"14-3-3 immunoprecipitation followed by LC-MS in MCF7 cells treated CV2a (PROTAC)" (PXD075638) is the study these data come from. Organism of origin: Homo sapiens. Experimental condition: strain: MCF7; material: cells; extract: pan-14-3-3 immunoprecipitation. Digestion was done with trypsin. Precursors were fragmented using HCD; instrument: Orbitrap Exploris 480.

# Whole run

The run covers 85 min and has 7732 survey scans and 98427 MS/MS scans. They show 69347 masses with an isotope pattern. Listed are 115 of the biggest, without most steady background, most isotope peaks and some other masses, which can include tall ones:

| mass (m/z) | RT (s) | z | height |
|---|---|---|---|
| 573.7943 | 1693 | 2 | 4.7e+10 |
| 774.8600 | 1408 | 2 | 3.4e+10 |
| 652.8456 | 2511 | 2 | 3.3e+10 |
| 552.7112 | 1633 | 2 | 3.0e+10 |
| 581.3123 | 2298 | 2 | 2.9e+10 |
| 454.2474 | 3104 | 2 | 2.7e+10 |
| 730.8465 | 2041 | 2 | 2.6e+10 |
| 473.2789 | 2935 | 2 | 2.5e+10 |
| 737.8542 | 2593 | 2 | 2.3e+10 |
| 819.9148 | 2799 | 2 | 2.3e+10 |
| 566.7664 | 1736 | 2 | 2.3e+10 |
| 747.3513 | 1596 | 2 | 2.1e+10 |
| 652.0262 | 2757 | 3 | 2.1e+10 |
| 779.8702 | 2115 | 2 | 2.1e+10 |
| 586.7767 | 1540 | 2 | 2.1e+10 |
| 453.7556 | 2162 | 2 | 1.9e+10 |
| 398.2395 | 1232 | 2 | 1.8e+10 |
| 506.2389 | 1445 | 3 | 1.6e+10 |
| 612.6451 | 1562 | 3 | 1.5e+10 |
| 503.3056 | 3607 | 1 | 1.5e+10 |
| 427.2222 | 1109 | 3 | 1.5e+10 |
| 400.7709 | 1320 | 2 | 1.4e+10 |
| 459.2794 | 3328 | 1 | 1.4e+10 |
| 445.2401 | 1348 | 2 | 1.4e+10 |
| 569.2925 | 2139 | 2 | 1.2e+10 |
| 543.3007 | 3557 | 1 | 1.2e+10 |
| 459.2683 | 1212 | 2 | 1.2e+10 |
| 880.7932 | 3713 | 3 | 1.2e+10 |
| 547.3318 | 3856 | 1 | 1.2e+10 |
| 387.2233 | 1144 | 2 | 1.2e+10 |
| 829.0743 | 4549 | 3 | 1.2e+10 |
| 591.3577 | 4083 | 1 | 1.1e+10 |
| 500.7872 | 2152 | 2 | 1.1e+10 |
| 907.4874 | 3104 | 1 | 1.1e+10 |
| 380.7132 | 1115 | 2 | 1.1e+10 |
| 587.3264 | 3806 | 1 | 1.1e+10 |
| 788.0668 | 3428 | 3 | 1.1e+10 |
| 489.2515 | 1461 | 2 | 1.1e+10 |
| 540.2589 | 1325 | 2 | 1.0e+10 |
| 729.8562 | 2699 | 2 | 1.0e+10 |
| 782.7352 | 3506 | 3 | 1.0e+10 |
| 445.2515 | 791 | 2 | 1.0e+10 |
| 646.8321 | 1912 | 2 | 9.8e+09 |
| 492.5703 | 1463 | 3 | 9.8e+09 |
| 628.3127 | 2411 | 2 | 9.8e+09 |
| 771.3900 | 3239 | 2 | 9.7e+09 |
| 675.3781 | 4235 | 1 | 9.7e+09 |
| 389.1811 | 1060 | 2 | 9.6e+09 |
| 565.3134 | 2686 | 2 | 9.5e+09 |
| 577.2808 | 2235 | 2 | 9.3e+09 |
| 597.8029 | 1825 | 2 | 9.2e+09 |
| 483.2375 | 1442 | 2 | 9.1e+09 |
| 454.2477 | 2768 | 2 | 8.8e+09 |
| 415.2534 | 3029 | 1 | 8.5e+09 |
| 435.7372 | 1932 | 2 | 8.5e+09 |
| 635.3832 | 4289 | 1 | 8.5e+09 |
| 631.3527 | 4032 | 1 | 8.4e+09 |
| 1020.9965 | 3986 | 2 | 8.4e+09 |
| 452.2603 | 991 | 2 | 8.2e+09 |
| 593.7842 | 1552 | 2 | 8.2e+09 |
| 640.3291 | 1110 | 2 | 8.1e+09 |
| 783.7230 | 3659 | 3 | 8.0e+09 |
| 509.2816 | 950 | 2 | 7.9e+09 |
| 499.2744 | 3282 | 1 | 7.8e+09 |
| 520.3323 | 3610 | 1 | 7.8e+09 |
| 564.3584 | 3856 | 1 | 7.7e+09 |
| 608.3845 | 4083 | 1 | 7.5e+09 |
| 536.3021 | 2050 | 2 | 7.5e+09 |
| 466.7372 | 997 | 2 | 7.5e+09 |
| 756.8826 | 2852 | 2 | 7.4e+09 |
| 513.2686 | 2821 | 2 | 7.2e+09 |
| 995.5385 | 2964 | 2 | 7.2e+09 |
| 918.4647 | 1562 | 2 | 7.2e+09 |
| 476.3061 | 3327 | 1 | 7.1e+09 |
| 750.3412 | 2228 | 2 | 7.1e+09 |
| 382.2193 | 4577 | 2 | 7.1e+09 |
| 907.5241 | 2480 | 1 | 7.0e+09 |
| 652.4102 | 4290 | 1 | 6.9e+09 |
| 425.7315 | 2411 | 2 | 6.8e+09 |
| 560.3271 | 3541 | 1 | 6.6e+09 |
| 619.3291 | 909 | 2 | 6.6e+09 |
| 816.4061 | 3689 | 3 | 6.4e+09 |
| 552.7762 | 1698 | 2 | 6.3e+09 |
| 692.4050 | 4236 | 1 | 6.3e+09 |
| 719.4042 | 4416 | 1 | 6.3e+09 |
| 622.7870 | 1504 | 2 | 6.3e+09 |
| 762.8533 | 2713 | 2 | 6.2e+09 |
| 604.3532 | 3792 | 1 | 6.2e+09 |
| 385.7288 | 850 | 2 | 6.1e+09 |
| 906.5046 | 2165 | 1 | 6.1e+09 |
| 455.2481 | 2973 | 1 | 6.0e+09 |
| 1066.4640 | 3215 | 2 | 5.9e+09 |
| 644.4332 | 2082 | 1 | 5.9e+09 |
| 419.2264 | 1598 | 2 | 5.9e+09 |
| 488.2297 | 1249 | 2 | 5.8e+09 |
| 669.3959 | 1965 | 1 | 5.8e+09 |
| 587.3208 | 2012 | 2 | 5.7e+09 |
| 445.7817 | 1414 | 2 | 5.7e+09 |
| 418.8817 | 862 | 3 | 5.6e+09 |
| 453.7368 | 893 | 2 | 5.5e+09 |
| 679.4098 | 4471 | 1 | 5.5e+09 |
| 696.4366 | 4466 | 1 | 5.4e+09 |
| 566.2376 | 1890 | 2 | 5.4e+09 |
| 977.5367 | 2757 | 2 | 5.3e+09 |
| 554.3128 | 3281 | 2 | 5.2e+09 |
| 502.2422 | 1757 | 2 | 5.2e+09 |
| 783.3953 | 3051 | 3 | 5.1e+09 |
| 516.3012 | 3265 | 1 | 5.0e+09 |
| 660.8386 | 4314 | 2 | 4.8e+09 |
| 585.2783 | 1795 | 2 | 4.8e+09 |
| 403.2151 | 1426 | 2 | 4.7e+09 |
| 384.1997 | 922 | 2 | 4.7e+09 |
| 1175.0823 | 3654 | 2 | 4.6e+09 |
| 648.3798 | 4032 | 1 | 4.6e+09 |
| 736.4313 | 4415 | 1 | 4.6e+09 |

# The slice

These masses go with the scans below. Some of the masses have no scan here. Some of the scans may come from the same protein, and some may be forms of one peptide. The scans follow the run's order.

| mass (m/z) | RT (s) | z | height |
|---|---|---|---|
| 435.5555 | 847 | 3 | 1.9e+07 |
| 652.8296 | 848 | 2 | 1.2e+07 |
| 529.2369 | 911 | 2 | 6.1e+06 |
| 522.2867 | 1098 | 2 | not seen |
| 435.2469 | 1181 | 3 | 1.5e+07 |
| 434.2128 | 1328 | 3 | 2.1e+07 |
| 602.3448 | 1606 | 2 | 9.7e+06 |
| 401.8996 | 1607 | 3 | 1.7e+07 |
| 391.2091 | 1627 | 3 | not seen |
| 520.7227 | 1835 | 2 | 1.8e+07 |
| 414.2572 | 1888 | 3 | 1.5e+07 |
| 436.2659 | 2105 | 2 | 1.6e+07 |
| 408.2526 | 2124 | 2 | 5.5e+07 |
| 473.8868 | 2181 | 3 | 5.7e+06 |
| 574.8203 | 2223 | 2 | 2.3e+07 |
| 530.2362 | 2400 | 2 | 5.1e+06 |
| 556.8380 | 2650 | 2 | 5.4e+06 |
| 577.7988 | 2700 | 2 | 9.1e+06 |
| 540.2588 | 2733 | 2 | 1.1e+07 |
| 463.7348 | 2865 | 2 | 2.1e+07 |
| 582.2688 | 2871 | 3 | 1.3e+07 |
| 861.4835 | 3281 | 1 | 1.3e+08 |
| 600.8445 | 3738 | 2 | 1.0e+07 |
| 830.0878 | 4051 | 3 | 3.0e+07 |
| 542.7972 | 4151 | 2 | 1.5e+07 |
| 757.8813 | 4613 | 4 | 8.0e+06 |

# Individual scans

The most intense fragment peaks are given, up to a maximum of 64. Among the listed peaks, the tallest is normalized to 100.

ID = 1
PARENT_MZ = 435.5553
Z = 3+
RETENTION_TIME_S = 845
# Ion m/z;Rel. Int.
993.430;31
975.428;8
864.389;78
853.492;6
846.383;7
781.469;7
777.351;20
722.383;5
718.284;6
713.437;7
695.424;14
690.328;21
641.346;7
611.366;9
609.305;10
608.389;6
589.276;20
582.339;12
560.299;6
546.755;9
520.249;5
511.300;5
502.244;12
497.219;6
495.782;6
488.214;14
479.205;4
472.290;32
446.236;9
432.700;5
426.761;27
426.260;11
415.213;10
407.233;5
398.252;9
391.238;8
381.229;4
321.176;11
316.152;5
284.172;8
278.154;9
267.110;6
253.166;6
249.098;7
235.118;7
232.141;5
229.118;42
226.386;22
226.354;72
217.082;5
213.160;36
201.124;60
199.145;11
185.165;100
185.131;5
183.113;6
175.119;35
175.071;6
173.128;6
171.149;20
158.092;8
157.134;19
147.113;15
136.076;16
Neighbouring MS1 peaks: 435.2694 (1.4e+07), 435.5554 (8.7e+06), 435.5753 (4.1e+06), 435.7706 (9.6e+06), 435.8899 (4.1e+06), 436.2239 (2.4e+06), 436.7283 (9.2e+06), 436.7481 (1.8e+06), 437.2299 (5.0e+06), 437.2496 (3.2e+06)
Rank 1: LVVESSTSSHMK
Certainty: 0.99
Source protein: Rapamycin-insensitive companion of mTOR (RICTOR, Q6R327)
Peaks accounted for: 147.113 -> y1; 185.165 -> a2; 213.160 -> b2; 278.154 -> y2; 316.152 -> int VES; 415.213 -> y3; 432.700 -> y8^2; 488.214 -> y9-18^2; 497.219 -> y9^2; 502.244 -> y4; 546.755 -> y10^2; 589.276 -> y5; 690.328 -> y6; 777.351 -> y7; 846.383 -> y8-18; 864.389 -> y8; 975.428 -> y9-18; 993.430 -> y9

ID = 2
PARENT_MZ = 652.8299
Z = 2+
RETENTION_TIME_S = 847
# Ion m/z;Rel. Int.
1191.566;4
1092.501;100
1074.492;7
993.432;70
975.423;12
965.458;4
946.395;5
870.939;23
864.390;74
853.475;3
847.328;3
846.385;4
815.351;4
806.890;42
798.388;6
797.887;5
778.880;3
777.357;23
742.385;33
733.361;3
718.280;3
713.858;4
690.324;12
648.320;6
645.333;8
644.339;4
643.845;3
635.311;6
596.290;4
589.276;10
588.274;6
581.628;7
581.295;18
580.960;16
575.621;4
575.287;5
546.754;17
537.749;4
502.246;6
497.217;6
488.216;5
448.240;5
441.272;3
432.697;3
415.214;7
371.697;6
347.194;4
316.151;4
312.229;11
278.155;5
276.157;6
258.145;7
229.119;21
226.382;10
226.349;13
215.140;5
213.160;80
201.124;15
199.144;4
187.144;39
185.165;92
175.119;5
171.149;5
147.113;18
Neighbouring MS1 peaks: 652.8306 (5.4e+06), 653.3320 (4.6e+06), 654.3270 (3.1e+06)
Same neutral mass as scan 1, at another charge and at about the same time. The peaks in common include scan 1's y5, y6, y7, y8, y8^2, y9, y9^2 and y10^2.
Rank 1: LVVESSTSSHMK
Certainty: 0.99
Source protein: Rapamycin-insensitive companion of mTOR (RICTOR, Q6R327)
Peaks accounted for: 147.113 -> y1; 171.149 -> int VV-28; 185.165 -> a2; 199.144 -> int VV; 201.124 -> int VE-28; 213.160 -> b2; 229.119 -> int VE; 278.155 -> y2; 312.229 -> b3; 316.151 -> int VES; 415.214 -> y3; 432.697 -> y8^2; 441.272 -> b4; 488.216 -> y9-18^2; 497.217 -> y9^2; 502.246 -> y4; 537.749 -> y10-18^2; 546.754 -> y10^2; 589.276 -> y5; 596.290 -> y11^2; 690.324 -> y6; 777.357 -> y7; 846.385 -> y8-18; 864.390 -> y8; 975.423 -> y9-18; 993.432 -> y9; 1074.492 -> y10-18; 1092.501 -> y10; 1191.566 -> y11

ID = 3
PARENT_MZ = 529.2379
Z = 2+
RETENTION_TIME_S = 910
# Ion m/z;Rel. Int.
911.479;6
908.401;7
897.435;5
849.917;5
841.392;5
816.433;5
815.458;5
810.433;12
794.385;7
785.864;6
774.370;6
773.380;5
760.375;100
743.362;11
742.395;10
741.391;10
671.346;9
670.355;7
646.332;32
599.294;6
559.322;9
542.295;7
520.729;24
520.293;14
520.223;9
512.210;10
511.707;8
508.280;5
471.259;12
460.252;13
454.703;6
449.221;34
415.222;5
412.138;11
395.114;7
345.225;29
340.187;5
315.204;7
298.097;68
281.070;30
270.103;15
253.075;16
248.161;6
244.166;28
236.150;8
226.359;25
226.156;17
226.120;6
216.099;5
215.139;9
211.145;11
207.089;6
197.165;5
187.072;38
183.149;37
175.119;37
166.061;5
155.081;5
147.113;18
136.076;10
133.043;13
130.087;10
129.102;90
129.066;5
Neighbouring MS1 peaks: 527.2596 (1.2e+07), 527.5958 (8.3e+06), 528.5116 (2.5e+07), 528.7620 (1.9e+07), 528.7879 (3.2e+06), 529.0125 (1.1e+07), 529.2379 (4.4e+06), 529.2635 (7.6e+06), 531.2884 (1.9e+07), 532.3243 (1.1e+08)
Rank 1: C[Carbamidomethyl]HNWDAVR
Certainty: 0.99
Source protein: Rapamycin-insensitive companion of mTOR (RICTOR, Q6R327)
Peaks accounted for: 133.043 -> a1; 175.119 -> y1; 187.072 -> int DA; 270.103 -> a2; 298.097 -> b2; 345.225 -> y3; 395.114 -> b3-17; 412.138 -> b3; 449.221 -> y7^2; 460.252 -> y4; 646.332 -> y5; 760.375 -> y6; 897.435 -> y7

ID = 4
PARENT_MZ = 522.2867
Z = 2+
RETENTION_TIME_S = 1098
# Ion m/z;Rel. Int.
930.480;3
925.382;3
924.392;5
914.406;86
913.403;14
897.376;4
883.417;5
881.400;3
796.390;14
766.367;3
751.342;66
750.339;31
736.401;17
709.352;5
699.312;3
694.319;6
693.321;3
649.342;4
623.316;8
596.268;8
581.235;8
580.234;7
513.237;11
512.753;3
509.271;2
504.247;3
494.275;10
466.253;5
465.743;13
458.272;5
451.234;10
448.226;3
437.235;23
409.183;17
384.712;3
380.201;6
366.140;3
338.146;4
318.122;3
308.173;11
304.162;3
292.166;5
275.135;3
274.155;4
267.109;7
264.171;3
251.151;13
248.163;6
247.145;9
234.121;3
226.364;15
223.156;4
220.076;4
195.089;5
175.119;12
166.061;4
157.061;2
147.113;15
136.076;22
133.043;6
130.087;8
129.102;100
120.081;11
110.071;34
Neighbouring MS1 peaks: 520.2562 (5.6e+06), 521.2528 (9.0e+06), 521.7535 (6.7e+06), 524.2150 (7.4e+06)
Rank 1: LGHLNNFTK
Certainty: 0.99
Source protein: Rapamycin-insensitive companion of mTOR (RICTOR, Q6R327)
Peaks accounted for: 110.071 -> Imm-H; 120.081 -> Imm-F; 129.102 -> y1-18; 130.087 -> y1-17; 147.113 -> y1; 248.163 -> y2; 308.173 -> b3; 437.235 -> y7^2; 465.743 -> y8^2; 509.271 -> y4; 623.316 -> y5; 649.342 -> b6; 736.401 -> y6; 930.480 -> y8
Likely interfering peptide: KYGLNMC[Carbamidomethyl]R/2 at m/z 521.25, with 175.119 -> y1; 292.166 -> b2; 580.234 -> y4; 693.321 -> y5; 750.339 -> y6; 913.403 -> y7

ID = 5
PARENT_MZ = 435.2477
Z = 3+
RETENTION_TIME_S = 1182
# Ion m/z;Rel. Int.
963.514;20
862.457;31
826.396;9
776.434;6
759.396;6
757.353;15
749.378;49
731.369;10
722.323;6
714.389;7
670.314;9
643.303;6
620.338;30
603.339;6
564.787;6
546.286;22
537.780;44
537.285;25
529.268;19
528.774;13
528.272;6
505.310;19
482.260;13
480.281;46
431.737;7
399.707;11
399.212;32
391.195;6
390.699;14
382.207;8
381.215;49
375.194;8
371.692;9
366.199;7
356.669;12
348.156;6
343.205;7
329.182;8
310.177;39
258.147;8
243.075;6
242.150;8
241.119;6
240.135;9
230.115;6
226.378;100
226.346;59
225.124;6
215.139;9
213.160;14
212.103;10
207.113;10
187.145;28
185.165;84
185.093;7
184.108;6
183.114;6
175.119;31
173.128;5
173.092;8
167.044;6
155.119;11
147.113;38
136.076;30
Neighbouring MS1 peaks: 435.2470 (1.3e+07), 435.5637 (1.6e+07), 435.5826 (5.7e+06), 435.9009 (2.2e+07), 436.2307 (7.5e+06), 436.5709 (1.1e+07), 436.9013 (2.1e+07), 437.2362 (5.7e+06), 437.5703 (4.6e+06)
Rank 1: VIQTLEDTTKR
Certainty: 0.99
Source protein: TBC1 domain family member 9 (TBC1D9, Q6ZT07)
Peaks accounted for: 175.119 -> y1; 185.165 -> a2; 213.160 -> b2; 375.194 -> y6^2; 431.737 -> y7^2; 482.260 -> y8^2; 505.310 -> y4; 537.285 -> y9-18^2; 537.780 -> y9-17^2; 546.286 -> y9^2; 620.338 -> y5; 731.369 -> y6-18; 749.378 -> y6; 862.457 -> y7; 963.514 -> y8

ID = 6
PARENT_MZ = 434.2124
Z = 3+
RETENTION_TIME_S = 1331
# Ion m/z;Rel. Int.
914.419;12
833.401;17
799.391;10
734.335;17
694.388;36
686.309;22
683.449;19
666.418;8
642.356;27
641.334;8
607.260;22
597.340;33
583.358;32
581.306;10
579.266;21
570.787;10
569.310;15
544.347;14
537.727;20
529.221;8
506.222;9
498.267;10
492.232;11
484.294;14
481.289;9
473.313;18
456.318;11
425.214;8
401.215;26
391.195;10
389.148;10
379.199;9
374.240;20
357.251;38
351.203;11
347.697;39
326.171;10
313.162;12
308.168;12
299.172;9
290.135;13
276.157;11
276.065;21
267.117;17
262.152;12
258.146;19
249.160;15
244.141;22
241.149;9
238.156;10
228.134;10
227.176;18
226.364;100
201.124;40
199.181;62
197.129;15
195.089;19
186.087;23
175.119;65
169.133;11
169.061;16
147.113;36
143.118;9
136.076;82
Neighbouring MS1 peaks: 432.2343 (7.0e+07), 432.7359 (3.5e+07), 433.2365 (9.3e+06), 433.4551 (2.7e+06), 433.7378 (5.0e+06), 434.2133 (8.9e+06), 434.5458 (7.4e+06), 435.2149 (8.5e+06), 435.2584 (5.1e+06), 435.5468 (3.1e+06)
Rank 1: LLC[Carbamidomethyl]DIGHSEEK
Certainty: 0.99
Source protein: Rapamycin-insensitive companion of mTOR (RICTOR, Q6R327)
Peaks accounted for: 147.113 -> y1; 199.181 -> a2; 227.176 -> b2; 258.146 -> y2-18; 276.157 -> y2; 391.195 -> y7-18^2; 492.232 -> y4; 529.221 -> y9-17^2; 537.727 -> y9^2; 686.309 -> y6; 799.391 -> y7; 914.419 -> y8

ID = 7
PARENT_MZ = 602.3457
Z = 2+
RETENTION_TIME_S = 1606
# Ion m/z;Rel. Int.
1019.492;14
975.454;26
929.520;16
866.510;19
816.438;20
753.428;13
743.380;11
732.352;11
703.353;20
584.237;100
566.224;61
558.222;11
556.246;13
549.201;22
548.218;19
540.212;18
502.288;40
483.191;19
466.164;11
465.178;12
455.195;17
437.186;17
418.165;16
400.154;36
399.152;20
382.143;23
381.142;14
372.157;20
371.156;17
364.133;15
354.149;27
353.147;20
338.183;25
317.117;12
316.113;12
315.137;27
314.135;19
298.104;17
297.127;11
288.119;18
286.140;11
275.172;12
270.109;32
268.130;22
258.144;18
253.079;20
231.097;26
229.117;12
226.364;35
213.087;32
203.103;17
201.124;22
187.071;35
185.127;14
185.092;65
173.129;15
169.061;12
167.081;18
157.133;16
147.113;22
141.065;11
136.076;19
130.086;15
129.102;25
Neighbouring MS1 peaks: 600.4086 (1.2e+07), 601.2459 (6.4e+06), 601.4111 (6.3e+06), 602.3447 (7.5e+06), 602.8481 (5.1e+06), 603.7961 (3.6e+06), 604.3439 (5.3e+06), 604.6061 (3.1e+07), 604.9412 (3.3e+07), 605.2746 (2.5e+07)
Rank 1: SLHLDHIIQK
Certainty: 0.99
Source protein: Rapamycin-insensitive companion of mTOR (RICTOR, Q6R327)
Peaks accounted for: 129.102 -> y1-18; 130.086 -> y1-17; 147.113 -> y1; 173.129 -> a2; 201.124 -> b2; 258.144 -> y2-17; 275.172 -> y2; 338.183 -> b3; 502.288 -> y8^2; 703.353 -> b6; 753.428 -> y6; 816.438 -> b7; 866.510 -> y7; 929.520 -> b8

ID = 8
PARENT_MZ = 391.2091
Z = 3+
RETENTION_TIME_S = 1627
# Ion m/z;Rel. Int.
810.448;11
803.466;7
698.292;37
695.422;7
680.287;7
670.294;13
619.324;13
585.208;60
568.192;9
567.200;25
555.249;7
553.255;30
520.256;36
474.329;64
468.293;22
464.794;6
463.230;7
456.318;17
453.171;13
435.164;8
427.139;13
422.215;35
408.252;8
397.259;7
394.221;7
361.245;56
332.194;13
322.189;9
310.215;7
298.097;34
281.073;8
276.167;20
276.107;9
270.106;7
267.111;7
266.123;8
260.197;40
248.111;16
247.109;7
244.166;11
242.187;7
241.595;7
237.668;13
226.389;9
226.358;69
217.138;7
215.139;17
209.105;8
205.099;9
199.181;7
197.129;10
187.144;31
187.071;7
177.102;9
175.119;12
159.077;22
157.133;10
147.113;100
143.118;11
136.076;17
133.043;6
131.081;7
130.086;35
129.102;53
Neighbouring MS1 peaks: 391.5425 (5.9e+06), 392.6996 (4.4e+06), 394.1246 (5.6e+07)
Rank 1: C[Carbamidomethyl]HETGLLTIK
Certainty: 0.99
Source protein: Rapamycin-insensitive companion of mTOR (RICTOR, Q6R327)
Peaks accounted for: 129.102 -> y1-18; 130.086 -> y1-17; 131.081 -> int TG-28; 133.043 -> a1; 147.113 -> y1; 159.077 -> int TG; 187.144 -> int LT-28; 197.129 -> int LT-18; 215.139 -> int LT; 237.668 -> y4^2; 242.187 -> y2-18; 260.197 -> y2; 267.111 -> int HE; 270.106 -> a2; 298.097 -> b2; 361.245 -> y3; 427.139 -> b3; 456.318 -> y4-18; 474.329 -> y4; 567.200 -> b5-18; 585.208 -> b5; 670.294 -> a6; 680.287 -> b6-18; 698.292 -> b6

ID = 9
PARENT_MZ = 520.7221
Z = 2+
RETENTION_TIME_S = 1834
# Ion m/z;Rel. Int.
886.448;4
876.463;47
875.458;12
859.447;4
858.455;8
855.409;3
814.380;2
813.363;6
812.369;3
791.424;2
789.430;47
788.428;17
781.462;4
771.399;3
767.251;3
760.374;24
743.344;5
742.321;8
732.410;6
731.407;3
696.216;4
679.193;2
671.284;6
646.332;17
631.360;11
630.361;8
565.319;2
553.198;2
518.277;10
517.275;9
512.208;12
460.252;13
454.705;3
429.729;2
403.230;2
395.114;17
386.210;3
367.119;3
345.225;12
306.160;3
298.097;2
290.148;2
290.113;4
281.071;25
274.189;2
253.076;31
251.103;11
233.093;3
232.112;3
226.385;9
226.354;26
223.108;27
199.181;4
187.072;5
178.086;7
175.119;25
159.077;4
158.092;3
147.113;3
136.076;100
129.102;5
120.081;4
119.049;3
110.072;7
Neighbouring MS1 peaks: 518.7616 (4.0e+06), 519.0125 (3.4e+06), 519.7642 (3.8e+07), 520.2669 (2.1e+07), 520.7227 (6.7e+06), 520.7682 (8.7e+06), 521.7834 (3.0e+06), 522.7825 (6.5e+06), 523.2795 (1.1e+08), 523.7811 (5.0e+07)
Compared with scan 3, this peptide measures about 17.03 Da lighter. Shared peaks include scan 3's y1, y3, y4, y5 and y6. Shifted by that mass: that scan's b2 to 281.071, b3 to 395.114.
Rank 1: C[Pyro-carbamidomethyl]HNWDAVR
Certainty: 0.75
Source protein: Rapamycin-insensitive companion of mTOR (RICTOR, Q6R327), if the peptide is right
Peaks accounted for: 110.072 -> Imm-H; 158.092 -> y1-17; 175.119 -> y1; 253.076 -> a2; 274.189 -> y2; 281.071 -> b2; 345.225 -> y3; 367.119 -> a3; 395.114 -> b3; 460.252 -> y4; 512.208 -> parent-17^2; 646.332 -> y5; 679.193 -> b5-17; 696.216 -> b5; 743.344 -> y6-17; 760.374 -> y6; 767.251 -> b6

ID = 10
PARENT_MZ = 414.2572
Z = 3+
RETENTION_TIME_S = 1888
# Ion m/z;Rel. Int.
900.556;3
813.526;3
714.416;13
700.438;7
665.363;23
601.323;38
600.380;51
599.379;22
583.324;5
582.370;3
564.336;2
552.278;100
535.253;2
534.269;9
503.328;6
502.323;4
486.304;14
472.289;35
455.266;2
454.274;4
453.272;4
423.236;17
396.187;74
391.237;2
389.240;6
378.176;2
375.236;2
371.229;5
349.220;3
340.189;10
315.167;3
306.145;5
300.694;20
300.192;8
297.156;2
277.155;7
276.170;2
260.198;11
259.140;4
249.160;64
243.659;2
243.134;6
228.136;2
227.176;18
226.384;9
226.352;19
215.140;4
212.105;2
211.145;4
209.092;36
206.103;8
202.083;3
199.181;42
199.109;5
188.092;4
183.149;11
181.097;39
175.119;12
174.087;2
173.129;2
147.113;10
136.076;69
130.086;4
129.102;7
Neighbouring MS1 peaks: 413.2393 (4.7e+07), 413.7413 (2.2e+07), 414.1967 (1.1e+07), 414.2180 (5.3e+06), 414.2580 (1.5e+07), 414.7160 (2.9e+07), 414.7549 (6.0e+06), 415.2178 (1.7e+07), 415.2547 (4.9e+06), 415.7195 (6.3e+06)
Rank 1: ILNSLTLPNKK
Certainty: 0.99
Source protein: Rapamycin-insensitive companion of mTOR (RICTOR, Q6R327)
Peaks accounted for: 129.102 -> y1-18; 130.086 -> y1-17; 147.113 -> y1; 199.181 -> a2; 227.176 -> b2; 243.659 -> y4^2; 300.192 -> y5^2; 486.304 -> y4; 564.336 -> y10^2; 582.370 -> y5-17; 599.379 -> y5; 700.438 -> y6; 813.526 -> y7; 900.556 -> y8

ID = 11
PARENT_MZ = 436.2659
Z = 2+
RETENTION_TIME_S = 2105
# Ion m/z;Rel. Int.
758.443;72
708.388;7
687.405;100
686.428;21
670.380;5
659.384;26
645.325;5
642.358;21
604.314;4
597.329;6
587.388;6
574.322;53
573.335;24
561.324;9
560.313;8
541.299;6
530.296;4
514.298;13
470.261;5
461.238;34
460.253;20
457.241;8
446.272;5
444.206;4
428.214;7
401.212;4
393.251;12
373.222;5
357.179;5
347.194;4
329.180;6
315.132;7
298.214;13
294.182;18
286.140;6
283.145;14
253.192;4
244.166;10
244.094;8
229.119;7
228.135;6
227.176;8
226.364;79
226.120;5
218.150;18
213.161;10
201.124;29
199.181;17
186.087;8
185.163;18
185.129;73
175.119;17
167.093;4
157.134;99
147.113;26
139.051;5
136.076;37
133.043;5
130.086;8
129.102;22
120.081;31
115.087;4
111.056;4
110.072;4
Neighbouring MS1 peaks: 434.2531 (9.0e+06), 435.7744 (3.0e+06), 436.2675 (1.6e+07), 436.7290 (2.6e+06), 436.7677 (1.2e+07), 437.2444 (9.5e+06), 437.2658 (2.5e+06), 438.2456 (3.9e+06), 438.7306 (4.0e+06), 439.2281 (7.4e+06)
Rank 1: LALLNEAK
Certainty: 0.99
Source protein: Rapamycin-insensitive companion of mTOR (RICTOR, Q6R327)
Peaks accounted for: 129.102 -> y1-18; 130.086 -> y1-17; 147.113 -> y1; 157.134 -> a2; 185.129 -> b2; 199.181 -> int LL-28; 201.124 -> y2-17; 218.150 -> y2; 227.176 -> int LL; 228.135 -> int LN; 244.094 -> int NE; 298.214 -> b3; 315.132 -> int NEA; 329.180 -> y3-18; 347.194 -> y3; 357.179 -> int LNE; 428.214 -> int LNEA; 444.206 -> y4-17; 461.238 -> y4; 470.261 -> int LLNE; 574.322 -> y5; 670.380 -> y6-17; 687.405 -> y6; 758.443 -> y7

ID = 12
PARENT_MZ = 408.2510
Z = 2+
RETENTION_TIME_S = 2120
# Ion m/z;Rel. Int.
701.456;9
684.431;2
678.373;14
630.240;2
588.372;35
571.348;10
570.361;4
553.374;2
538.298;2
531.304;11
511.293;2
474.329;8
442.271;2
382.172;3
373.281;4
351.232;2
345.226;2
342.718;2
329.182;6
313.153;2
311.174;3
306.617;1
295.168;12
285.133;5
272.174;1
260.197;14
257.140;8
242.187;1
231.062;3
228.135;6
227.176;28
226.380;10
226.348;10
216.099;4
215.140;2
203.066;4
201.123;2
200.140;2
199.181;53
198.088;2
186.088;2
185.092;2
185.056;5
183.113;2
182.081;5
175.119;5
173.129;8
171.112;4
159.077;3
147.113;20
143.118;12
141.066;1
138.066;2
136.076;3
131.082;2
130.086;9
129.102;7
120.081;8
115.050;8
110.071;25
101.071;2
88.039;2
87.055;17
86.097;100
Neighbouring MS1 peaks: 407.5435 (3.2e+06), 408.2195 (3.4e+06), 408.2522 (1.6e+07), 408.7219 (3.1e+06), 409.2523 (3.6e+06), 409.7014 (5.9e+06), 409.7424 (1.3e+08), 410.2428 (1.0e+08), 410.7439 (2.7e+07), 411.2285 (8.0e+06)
Rank 1: GGLNTILK
Certainty: 0.90
Source protein: Rapamycin-insensitive companion of mTOR (RICTOR, Q6R327)
Peaks accounted for: 86.097 -> Imm-L/I; 87.055 -> a2; 115.050 -> b2; 129.102 -> y1-18; 130.086 -> y1-17; 143.118 -> int GL-28; 147.113 -> y1; 171.112 -> int GL; 198.088 -> int NT-18; 199.181 -> int IL-28; 200.140 -> a3; 215.140 -> int TI; 216.099 -> int NT; 227.176 -> int IL; 228.135 -> b3; 242.187 -> y2-18; 260.197 -> y2; 311.174 -> int LNT-18; 329.182 -> int LNT; 342.718 -> y6-17^2; 351.232 -> y6^2; 373.281 -> y3; 474.329 -> y4; 538.298 -> b6-18; 570.361 -> y5-18; 571.348 -> y5-17; 588.372 -> y5; 684.431 -> y6-17; 701.456 -> y6

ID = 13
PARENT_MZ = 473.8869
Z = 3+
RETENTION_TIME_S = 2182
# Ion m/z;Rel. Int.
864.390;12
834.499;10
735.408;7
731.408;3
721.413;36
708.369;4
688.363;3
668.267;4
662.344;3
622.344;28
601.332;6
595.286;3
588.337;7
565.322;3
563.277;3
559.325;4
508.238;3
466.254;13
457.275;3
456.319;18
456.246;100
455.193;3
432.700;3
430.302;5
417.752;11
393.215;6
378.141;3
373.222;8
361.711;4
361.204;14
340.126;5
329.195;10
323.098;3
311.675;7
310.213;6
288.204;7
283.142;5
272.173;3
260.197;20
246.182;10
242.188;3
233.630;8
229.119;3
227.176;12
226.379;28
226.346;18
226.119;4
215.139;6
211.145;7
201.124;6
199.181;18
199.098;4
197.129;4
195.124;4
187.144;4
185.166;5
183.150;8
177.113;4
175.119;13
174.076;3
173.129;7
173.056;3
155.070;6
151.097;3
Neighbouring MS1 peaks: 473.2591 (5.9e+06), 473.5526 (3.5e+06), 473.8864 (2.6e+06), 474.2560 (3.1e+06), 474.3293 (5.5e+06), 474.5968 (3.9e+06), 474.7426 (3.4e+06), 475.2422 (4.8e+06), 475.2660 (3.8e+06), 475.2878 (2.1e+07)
Rank 1: YFDKPVC[Carbamidomethyl]MMAR picked at isotope +2
Certainty: 0.45
Source protein: TBC1 domain family member 9 (TBC1D9, Q6ZT07), if the peptide is right
Peaks accounted for: 175.119 -> y1; 283.142 -> a2; 432.700 -> y7^2; 508.238 -> y4; 668.267 -> y5; 864.390 -> y7

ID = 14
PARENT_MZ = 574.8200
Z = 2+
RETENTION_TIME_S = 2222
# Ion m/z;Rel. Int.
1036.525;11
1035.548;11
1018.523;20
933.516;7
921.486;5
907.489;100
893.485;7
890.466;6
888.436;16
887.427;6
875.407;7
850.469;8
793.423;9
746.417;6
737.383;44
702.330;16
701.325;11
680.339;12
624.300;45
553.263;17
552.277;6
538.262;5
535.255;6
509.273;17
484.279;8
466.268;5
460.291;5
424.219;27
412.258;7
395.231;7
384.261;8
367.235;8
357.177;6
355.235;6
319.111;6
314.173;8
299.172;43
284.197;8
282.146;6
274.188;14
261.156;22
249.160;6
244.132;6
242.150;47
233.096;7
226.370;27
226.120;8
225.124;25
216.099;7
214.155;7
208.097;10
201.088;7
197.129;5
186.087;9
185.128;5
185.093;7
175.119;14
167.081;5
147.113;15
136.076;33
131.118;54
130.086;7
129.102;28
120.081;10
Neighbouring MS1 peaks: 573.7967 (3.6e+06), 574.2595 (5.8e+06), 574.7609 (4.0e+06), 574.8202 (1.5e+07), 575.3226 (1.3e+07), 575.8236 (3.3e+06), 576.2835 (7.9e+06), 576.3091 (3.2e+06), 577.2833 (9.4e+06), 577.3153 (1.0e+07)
Rank 1: IQGIIAEYNK
Certainty: 0.99
Source protein: TBC1 domain family member 9 (TBC1D9, Q6ZT07)
Peaks accounted for: 129.102 -> y1-18; 130.086 -> y1-17; 136.076 -> Imm-Y; 147.113 -> y1; 185.128 -> int IA; 186.087 -> int QG; 201.088 -> int AE; 214.155 -> a2; 225.124 -> b2-17; 242.150 -> b2; 244.132 -> y2-17; 261.156 -> y2; 282.146 -> b3-17; 284.197 -> int GII; 299.172 -> b3; 314.173 -> int IAE; 355.235 -> int GIIA; 384.261 -> a4; 395.231 -> b4-17; 412.258 -> b4; 424.219 -> y3; 509.273 -> y9-18^2; 535.255 -> y4-18; 553.263 -> y4; 624.300 -> y5; 737.383 -> y6; 850.469 -> y7; 890.466 -> y8-17; 907.489 -> y8; 1018.523 -> y9-17; 1035.548 -> y9

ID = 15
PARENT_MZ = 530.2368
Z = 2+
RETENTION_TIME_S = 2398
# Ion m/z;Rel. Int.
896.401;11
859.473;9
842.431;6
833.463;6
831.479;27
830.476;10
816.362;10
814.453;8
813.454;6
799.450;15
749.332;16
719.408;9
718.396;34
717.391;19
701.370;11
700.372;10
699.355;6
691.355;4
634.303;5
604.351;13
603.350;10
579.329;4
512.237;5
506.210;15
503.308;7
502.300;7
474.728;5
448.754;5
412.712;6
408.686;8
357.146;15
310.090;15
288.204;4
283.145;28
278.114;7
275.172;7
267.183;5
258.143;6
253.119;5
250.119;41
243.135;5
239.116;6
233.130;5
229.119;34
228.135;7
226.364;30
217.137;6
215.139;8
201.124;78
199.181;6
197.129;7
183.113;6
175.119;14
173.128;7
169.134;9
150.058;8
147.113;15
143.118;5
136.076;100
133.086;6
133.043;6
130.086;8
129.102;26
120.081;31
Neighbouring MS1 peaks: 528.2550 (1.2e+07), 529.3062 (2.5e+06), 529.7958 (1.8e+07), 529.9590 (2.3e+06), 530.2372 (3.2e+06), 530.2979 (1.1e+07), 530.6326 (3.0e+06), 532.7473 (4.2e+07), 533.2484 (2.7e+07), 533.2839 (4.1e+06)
Rank 1: YFDKPVC[Carbamidomethyl]M
Certainty: 0.95
Source protein: TBC1 domain family member 9 (TBC1D9, Q6ZT07)
Peaks accounted for: 120.081 -> Imm-F; 133.043 -> Imm-C(cam); 136.076 -> Imm-Y; 150.058 -> y1; 283.145 -> a2; 310.090 -> y2; 506.210 -> y4; 634.303 -> y5; 749.332 -> y6; 896.401 -> y7

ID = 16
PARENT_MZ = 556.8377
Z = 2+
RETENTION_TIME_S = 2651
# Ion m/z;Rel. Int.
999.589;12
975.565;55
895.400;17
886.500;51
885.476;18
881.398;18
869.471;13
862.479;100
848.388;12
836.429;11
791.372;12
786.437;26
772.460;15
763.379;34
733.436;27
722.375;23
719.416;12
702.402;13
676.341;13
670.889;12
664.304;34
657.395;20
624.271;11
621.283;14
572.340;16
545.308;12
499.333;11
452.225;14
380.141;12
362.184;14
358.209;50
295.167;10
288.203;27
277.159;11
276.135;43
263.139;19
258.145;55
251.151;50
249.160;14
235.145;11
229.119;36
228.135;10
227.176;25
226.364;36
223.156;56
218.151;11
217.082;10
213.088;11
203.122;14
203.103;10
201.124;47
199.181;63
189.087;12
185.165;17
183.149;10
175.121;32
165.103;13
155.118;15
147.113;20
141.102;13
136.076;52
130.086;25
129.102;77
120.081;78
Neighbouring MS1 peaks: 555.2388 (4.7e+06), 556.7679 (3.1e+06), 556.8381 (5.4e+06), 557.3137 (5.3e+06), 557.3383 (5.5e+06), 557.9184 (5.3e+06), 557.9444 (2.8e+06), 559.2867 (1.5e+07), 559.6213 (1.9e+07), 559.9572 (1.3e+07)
Against scan 10, this peptide measures about 128.09 Da lighter. Recurring here: that scan's b2 and y1. Shifted by that mass: scan 10's y4 to 358.209 (y3 here), y6 to 572.340 (y5 here), y8 to 772.460 (y7 here).
Rank 1: ILNSLTLPNK
Certainty: 0.99
Source protein: Rapamycin-insensitive companion of mTOR (RICTOR, Q6R327)
Peaks accounted for: 129.102 -> y1-18; 130.086 -> y1-17; 147.113 -> y1; 199.181 -> a2; 227.176 -> b2; 358.209 -> y3; 572.340 -> y5; 772.460 -> y7; 869.471 -> y8-17; 886.500 -> y8; 999.589 -> y9

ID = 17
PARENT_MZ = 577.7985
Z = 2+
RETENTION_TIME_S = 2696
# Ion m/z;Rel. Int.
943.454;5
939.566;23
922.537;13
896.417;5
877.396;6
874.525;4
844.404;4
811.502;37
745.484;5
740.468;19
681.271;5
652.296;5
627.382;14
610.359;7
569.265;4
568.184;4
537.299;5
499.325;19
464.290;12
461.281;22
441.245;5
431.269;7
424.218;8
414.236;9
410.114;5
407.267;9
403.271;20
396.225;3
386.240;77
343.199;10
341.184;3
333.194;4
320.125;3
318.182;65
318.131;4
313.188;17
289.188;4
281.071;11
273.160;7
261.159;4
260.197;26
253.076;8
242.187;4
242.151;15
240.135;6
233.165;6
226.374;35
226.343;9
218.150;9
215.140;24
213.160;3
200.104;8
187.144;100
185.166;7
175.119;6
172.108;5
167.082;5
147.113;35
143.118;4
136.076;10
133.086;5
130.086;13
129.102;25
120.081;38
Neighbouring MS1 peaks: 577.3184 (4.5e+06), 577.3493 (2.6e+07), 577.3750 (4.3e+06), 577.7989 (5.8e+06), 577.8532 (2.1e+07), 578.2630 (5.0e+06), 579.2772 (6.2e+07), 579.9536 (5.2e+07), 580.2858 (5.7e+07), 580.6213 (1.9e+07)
Rank 1: C[Pyro-carbamidomethyl]HETGLLTIK
Certainty: 0.40
Source protein: Rapamycin-insensitive companion of mTOR (RICTOR, Q6R327), if the peptide is right
Peaks accounted for: 129.102 -> y1-18; 130.086 -> y1-17; 147.113 -> y1; 242.187 -> y2-18; 253.076 -> a2; 260.197 -> y2; 281.071 -> b2; 410.114 -> b3; 568.184 -> b5; 681.271 -> b6; 745.484 -> y7; 874.525 -> y8; 877.396 -> b8-18

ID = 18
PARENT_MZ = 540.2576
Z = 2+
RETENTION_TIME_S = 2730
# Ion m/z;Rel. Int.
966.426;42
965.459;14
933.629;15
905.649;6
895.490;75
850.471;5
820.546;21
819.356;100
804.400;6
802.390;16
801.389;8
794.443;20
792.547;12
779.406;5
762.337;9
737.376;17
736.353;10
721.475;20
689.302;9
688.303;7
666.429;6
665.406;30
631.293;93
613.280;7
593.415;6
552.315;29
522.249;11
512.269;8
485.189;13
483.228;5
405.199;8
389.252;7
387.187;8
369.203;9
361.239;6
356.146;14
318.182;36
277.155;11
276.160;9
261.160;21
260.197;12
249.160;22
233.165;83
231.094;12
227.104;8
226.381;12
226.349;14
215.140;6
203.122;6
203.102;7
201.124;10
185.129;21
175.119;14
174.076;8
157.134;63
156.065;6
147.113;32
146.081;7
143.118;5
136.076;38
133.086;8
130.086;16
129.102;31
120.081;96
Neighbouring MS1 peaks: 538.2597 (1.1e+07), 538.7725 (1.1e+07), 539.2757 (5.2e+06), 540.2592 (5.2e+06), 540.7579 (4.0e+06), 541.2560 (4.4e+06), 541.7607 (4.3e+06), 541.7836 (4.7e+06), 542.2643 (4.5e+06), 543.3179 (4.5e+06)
Rank 1: LFGMPEEEK
Certainty: 0.99
Source protein: TBC1 domain family member 9 (TBC1D9, Q6ZT07)
Peaks accounted for: 120.081 -> Imm-F; 129.102 -> y1-18; 130.086 -> y1-17; 147.113 -> y1; 227.104 -> int PE; 233.165 -> a2; 261.160 -> b2; 276.160 -> y2; 318.182 -> b3; 356.146 -> int PEE; 387.187 -> y3-18; 405.199 -> y3; 485.189 -> int PEEE; 613.280 -> y5-18; 631.293 -> y5; 762.337 -> y6; 819.356 -> y7; 966.426 -> y8

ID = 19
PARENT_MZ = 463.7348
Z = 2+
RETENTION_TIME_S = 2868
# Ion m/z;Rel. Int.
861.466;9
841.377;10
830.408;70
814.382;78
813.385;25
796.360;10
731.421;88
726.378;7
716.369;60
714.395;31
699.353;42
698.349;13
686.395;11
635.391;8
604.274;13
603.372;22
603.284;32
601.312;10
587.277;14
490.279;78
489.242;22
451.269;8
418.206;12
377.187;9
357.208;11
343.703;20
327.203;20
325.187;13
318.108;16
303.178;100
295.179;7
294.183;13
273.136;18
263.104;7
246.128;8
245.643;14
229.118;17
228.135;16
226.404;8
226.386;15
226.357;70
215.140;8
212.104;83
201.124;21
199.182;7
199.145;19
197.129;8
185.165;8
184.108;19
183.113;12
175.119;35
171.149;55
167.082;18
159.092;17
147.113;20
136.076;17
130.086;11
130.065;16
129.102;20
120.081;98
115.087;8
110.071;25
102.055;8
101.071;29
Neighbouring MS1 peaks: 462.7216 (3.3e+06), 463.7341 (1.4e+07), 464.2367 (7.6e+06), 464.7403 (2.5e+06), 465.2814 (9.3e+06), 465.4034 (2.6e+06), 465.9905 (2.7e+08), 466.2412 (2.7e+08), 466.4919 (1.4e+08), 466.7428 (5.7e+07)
Rank 1: IDFEQFK
Certainty: 0.90
Source protein: TBC1 domain family member 9 (TBC1D9, Q6ZT07)
Peaks accounted for: 101.071 -> Imm-Q; 102.055 -> Imm-E; 120.081 -> Imm-F; 129.102 -> y1-18; 130.086 -> y1-17; 147.113 -> y1; 201.124 -> a2; 229.118 -> b2; 294.183 -> y2; 698.349 -> y5; 796.360 -> y6-17; 813.385 -> y6

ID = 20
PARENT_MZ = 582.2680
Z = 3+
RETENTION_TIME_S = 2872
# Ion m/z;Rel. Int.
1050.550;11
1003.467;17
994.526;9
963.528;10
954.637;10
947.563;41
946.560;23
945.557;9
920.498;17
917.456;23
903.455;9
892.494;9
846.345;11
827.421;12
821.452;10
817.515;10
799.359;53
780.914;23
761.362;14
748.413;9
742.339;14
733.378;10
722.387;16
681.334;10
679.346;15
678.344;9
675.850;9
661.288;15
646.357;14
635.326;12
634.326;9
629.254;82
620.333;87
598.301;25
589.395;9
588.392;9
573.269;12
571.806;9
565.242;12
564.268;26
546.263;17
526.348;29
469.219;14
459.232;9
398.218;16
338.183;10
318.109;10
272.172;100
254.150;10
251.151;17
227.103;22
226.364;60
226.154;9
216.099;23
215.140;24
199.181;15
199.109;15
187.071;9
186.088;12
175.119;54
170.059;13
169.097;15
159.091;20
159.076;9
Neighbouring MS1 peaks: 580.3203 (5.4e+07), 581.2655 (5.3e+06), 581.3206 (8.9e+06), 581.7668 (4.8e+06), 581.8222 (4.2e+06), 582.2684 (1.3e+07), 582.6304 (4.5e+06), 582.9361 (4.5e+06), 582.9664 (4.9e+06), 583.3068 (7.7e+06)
Rank 1: IHFAEYGQGIC[Carbamidomethyl]MYR
Certainty: 0.99
Source protein: TBC1 domain family member 9 (TBC1D9, Q6ZT07)
Peaks accounted for: 175.119 -> y1; 251.151 -> b2; 338.183 -> y2; 398.218 -> b3; 469.219 -> y3; 598.301 -> b5; 629.254 -> y4; 742.339 -> y5; 761.362 -> b6; 799.359 -> y6; 1003.467 -> b9

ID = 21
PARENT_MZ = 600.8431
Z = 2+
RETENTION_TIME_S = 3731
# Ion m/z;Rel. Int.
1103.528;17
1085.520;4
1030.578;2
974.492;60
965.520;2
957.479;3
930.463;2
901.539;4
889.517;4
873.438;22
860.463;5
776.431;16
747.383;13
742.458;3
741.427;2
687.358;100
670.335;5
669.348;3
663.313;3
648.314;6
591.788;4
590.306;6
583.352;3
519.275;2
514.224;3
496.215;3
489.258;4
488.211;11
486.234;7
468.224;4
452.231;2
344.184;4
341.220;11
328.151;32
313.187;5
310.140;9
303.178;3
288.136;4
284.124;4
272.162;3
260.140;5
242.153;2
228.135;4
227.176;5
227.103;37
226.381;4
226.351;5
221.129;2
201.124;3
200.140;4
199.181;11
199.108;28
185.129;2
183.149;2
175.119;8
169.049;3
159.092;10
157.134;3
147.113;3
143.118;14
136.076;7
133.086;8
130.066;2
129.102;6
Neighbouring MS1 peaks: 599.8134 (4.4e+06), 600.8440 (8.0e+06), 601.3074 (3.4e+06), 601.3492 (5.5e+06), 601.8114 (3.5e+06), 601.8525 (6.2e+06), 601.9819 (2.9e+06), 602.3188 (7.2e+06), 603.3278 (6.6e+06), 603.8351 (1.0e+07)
Rank 1: IINIVEVMNR
Certainty: 0.99
Source protein: Autophagy-related protein 101 (ATG101, Q9BSB4)
Peaks accounted for: 175.119 -> y1; 199.181 -> a2; 227.176 -> b2; 341.220 -> b3; 519.275 -> y4; 648.314 -> y5; 747.383 -> y6; 860.463 -> y7; 957.479 -> y8-17

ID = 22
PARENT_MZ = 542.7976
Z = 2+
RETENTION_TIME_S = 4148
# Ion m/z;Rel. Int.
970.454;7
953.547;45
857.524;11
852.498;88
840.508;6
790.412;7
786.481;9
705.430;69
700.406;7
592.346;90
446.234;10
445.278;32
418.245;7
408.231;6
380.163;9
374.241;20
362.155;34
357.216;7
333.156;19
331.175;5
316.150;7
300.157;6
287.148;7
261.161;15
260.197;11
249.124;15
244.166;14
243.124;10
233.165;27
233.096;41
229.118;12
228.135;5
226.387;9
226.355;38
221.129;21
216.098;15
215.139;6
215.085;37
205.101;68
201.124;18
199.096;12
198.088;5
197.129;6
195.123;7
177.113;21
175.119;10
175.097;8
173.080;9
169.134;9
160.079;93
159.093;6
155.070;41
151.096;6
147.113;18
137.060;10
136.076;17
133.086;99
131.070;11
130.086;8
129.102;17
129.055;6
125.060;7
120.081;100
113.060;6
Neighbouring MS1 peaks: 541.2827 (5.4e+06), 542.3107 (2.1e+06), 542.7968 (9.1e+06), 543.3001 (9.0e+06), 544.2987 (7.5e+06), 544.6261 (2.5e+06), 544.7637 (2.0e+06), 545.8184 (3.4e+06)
Rank 1: MTFLFANLK
Certainty: 0.99
Source protein: TBC1 domain family member 9 (TBC1D9, Q6ZT07) (or a close relative)
Peaks accounted for: 120.081 -> Imm-F; 129.102 -> y1-18; 130.086 -> y1-17; 147.113 -> y1; 205.101 -> a2; 215.085 -> b2-18; 221.129 -> int TF-28; 228.135 -> int NL; 233.096 -> b2; 233.165 -> int FL-28; 249.124 -> int TF; 260.197 -> y2; 261.161 -> int FL; 333.156 -> int FAN; 357.216 -> y3-17; 362.155 -> b3-18; 374.241 -> y3; 380.163 -> b3; 408.231 -> int FLF; 445.278 -> y4; 592.346 -> y5; 705.430 -> y6; 852.498 -> y7; 953.547 -> y8

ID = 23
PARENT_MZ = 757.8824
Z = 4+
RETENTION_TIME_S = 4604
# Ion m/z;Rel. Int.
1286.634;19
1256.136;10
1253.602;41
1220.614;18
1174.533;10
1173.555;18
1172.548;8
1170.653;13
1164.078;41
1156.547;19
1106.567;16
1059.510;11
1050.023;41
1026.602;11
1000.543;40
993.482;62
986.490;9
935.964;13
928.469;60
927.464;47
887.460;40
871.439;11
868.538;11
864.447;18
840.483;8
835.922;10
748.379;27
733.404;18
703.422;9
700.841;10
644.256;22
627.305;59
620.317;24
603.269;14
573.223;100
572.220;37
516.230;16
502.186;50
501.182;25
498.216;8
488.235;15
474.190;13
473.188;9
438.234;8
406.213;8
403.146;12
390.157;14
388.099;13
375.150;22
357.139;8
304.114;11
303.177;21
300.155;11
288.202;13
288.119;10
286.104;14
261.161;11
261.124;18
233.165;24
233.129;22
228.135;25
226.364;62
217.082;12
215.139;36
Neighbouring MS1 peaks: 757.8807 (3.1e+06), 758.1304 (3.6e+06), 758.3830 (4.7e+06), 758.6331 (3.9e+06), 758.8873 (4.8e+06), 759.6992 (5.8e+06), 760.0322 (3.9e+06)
Rank 1: TISSEALDILDEAC[Carbamidomethyl]EDKANLHALIQMK
Certainty: 0.99
Source protein: Rapamycin-insensitive companion of mTOR (RICTOR, Q6R327)
Peaks accounted for: 215.139 -> b2; 261.124 -> y2-17; 286.104 -> int SSE-18; 288.119 -> int SEA; 300.155 -> int ALD; 304.114 -> int SSE; 375.150 -> int SSEA; 406.213 -> y3; 703.422 -> y6; 835.922 -> y14^2; 840.483 -> y7; 871.439 -> y15^2; 927.464 -> y16-17^2; 935.964 -> y16^2; 993.482 -> y17^2; 1050.023 -> y18^2; 1106.567 -> y19^2; 1164.078 -> y20^2; 1220.614 -> y21^2; 1256.136 -> y22^2

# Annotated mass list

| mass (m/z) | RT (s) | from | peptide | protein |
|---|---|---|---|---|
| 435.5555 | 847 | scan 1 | LVVESSTSSHMK | RICTOR |
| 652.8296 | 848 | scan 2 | LVVESSTSSHMK | RICTOR |
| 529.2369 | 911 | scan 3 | C[Carbamidomethyl]HNWDAVR | RICTOR |
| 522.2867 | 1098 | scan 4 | LGHLNNFTK | RICTOR |
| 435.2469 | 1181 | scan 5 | VIQTLEDTTKR | TBC1D9 |
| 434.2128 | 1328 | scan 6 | LLC[Carbamidomethyl]DIGHSEEK | RICTOR |
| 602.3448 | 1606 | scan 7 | SLHLDHIIQK | RICTOR |
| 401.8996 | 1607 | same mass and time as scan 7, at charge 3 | SLHLDHIIQK | RICTOR |
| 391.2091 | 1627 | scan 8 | C[Carbamidomethyl]HETGLLTIK | RICTOR |
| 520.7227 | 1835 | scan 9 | C[Pyro-carbamidomethyl]HNWDAVR (uncertain) | RICTOR, if the peptide is right |
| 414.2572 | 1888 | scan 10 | ILNSLTLPNKK | RICTOR |
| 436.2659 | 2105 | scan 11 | LALLNEAK | RICTOR |
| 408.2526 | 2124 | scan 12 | GGLNTILK | RICTOR |
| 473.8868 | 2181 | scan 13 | YFDKPVC[Carbamidomethyl]MMAR picked at isotope +2 (only a guess) | TBC1D9, if the peptide is right |
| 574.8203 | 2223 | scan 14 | IQGIIAEYNK | TBC1D9 |
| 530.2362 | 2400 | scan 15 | YFDKPVC[Carbamidomethyl]M | TBC1D9 |
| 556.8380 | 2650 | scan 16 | ILNSLTLPNK | RICTOR |
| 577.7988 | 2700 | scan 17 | C[Pyro-carbamidomethyl]HETGLLTIK (only a guess) | RICTOR, if the peptide is right |
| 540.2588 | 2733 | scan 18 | LFGMPEEEK | TBC1D9 |
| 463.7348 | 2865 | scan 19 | IDFEQFK | TBC1D9 |
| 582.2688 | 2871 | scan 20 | IHFAEYGQGIC[Carbamidomethyl]MYR | TBC1D9 |
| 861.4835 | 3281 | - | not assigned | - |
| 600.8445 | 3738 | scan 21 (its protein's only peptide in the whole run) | IINIVEVMNR | ATG101 (rests on one peptide) |
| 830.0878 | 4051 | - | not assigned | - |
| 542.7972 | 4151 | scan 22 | MTFLFANLK | TBC1D9 (or a close relative) |
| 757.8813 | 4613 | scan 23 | TISSEALDILDEAC[Carbamidomethyl]EDKANLHALIQMK | RICTOR |

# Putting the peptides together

- Scans 1, 2, 3, 4, 6, 7, 8, 10, 11, 12, 16 and 23: 11 peptides of Rapamycin-insensitive companion of mTOR (RICTOR, Q6R327). These scans cover residues 57-76, 90-97, 206-213, 491-500, 765-791, 987-994, 1098-1108, 1203-1214 and 1631-1640 of its 1708 residues. Scans 9 and 17 may belong here too.
- Scans 5, 14, 15, 18, 19, 20 and 22: 7 peptides of TBC1 domain family member 9 (TBC1D9, Q6ZT07). These scans cover residues 119-128, 151-159, 378-386, 491-504, 800-810, 866-872 and 1229-1236 of its 1266 residues. 1 of the peptides could also come from a close relative. Scan 13 may belong here too.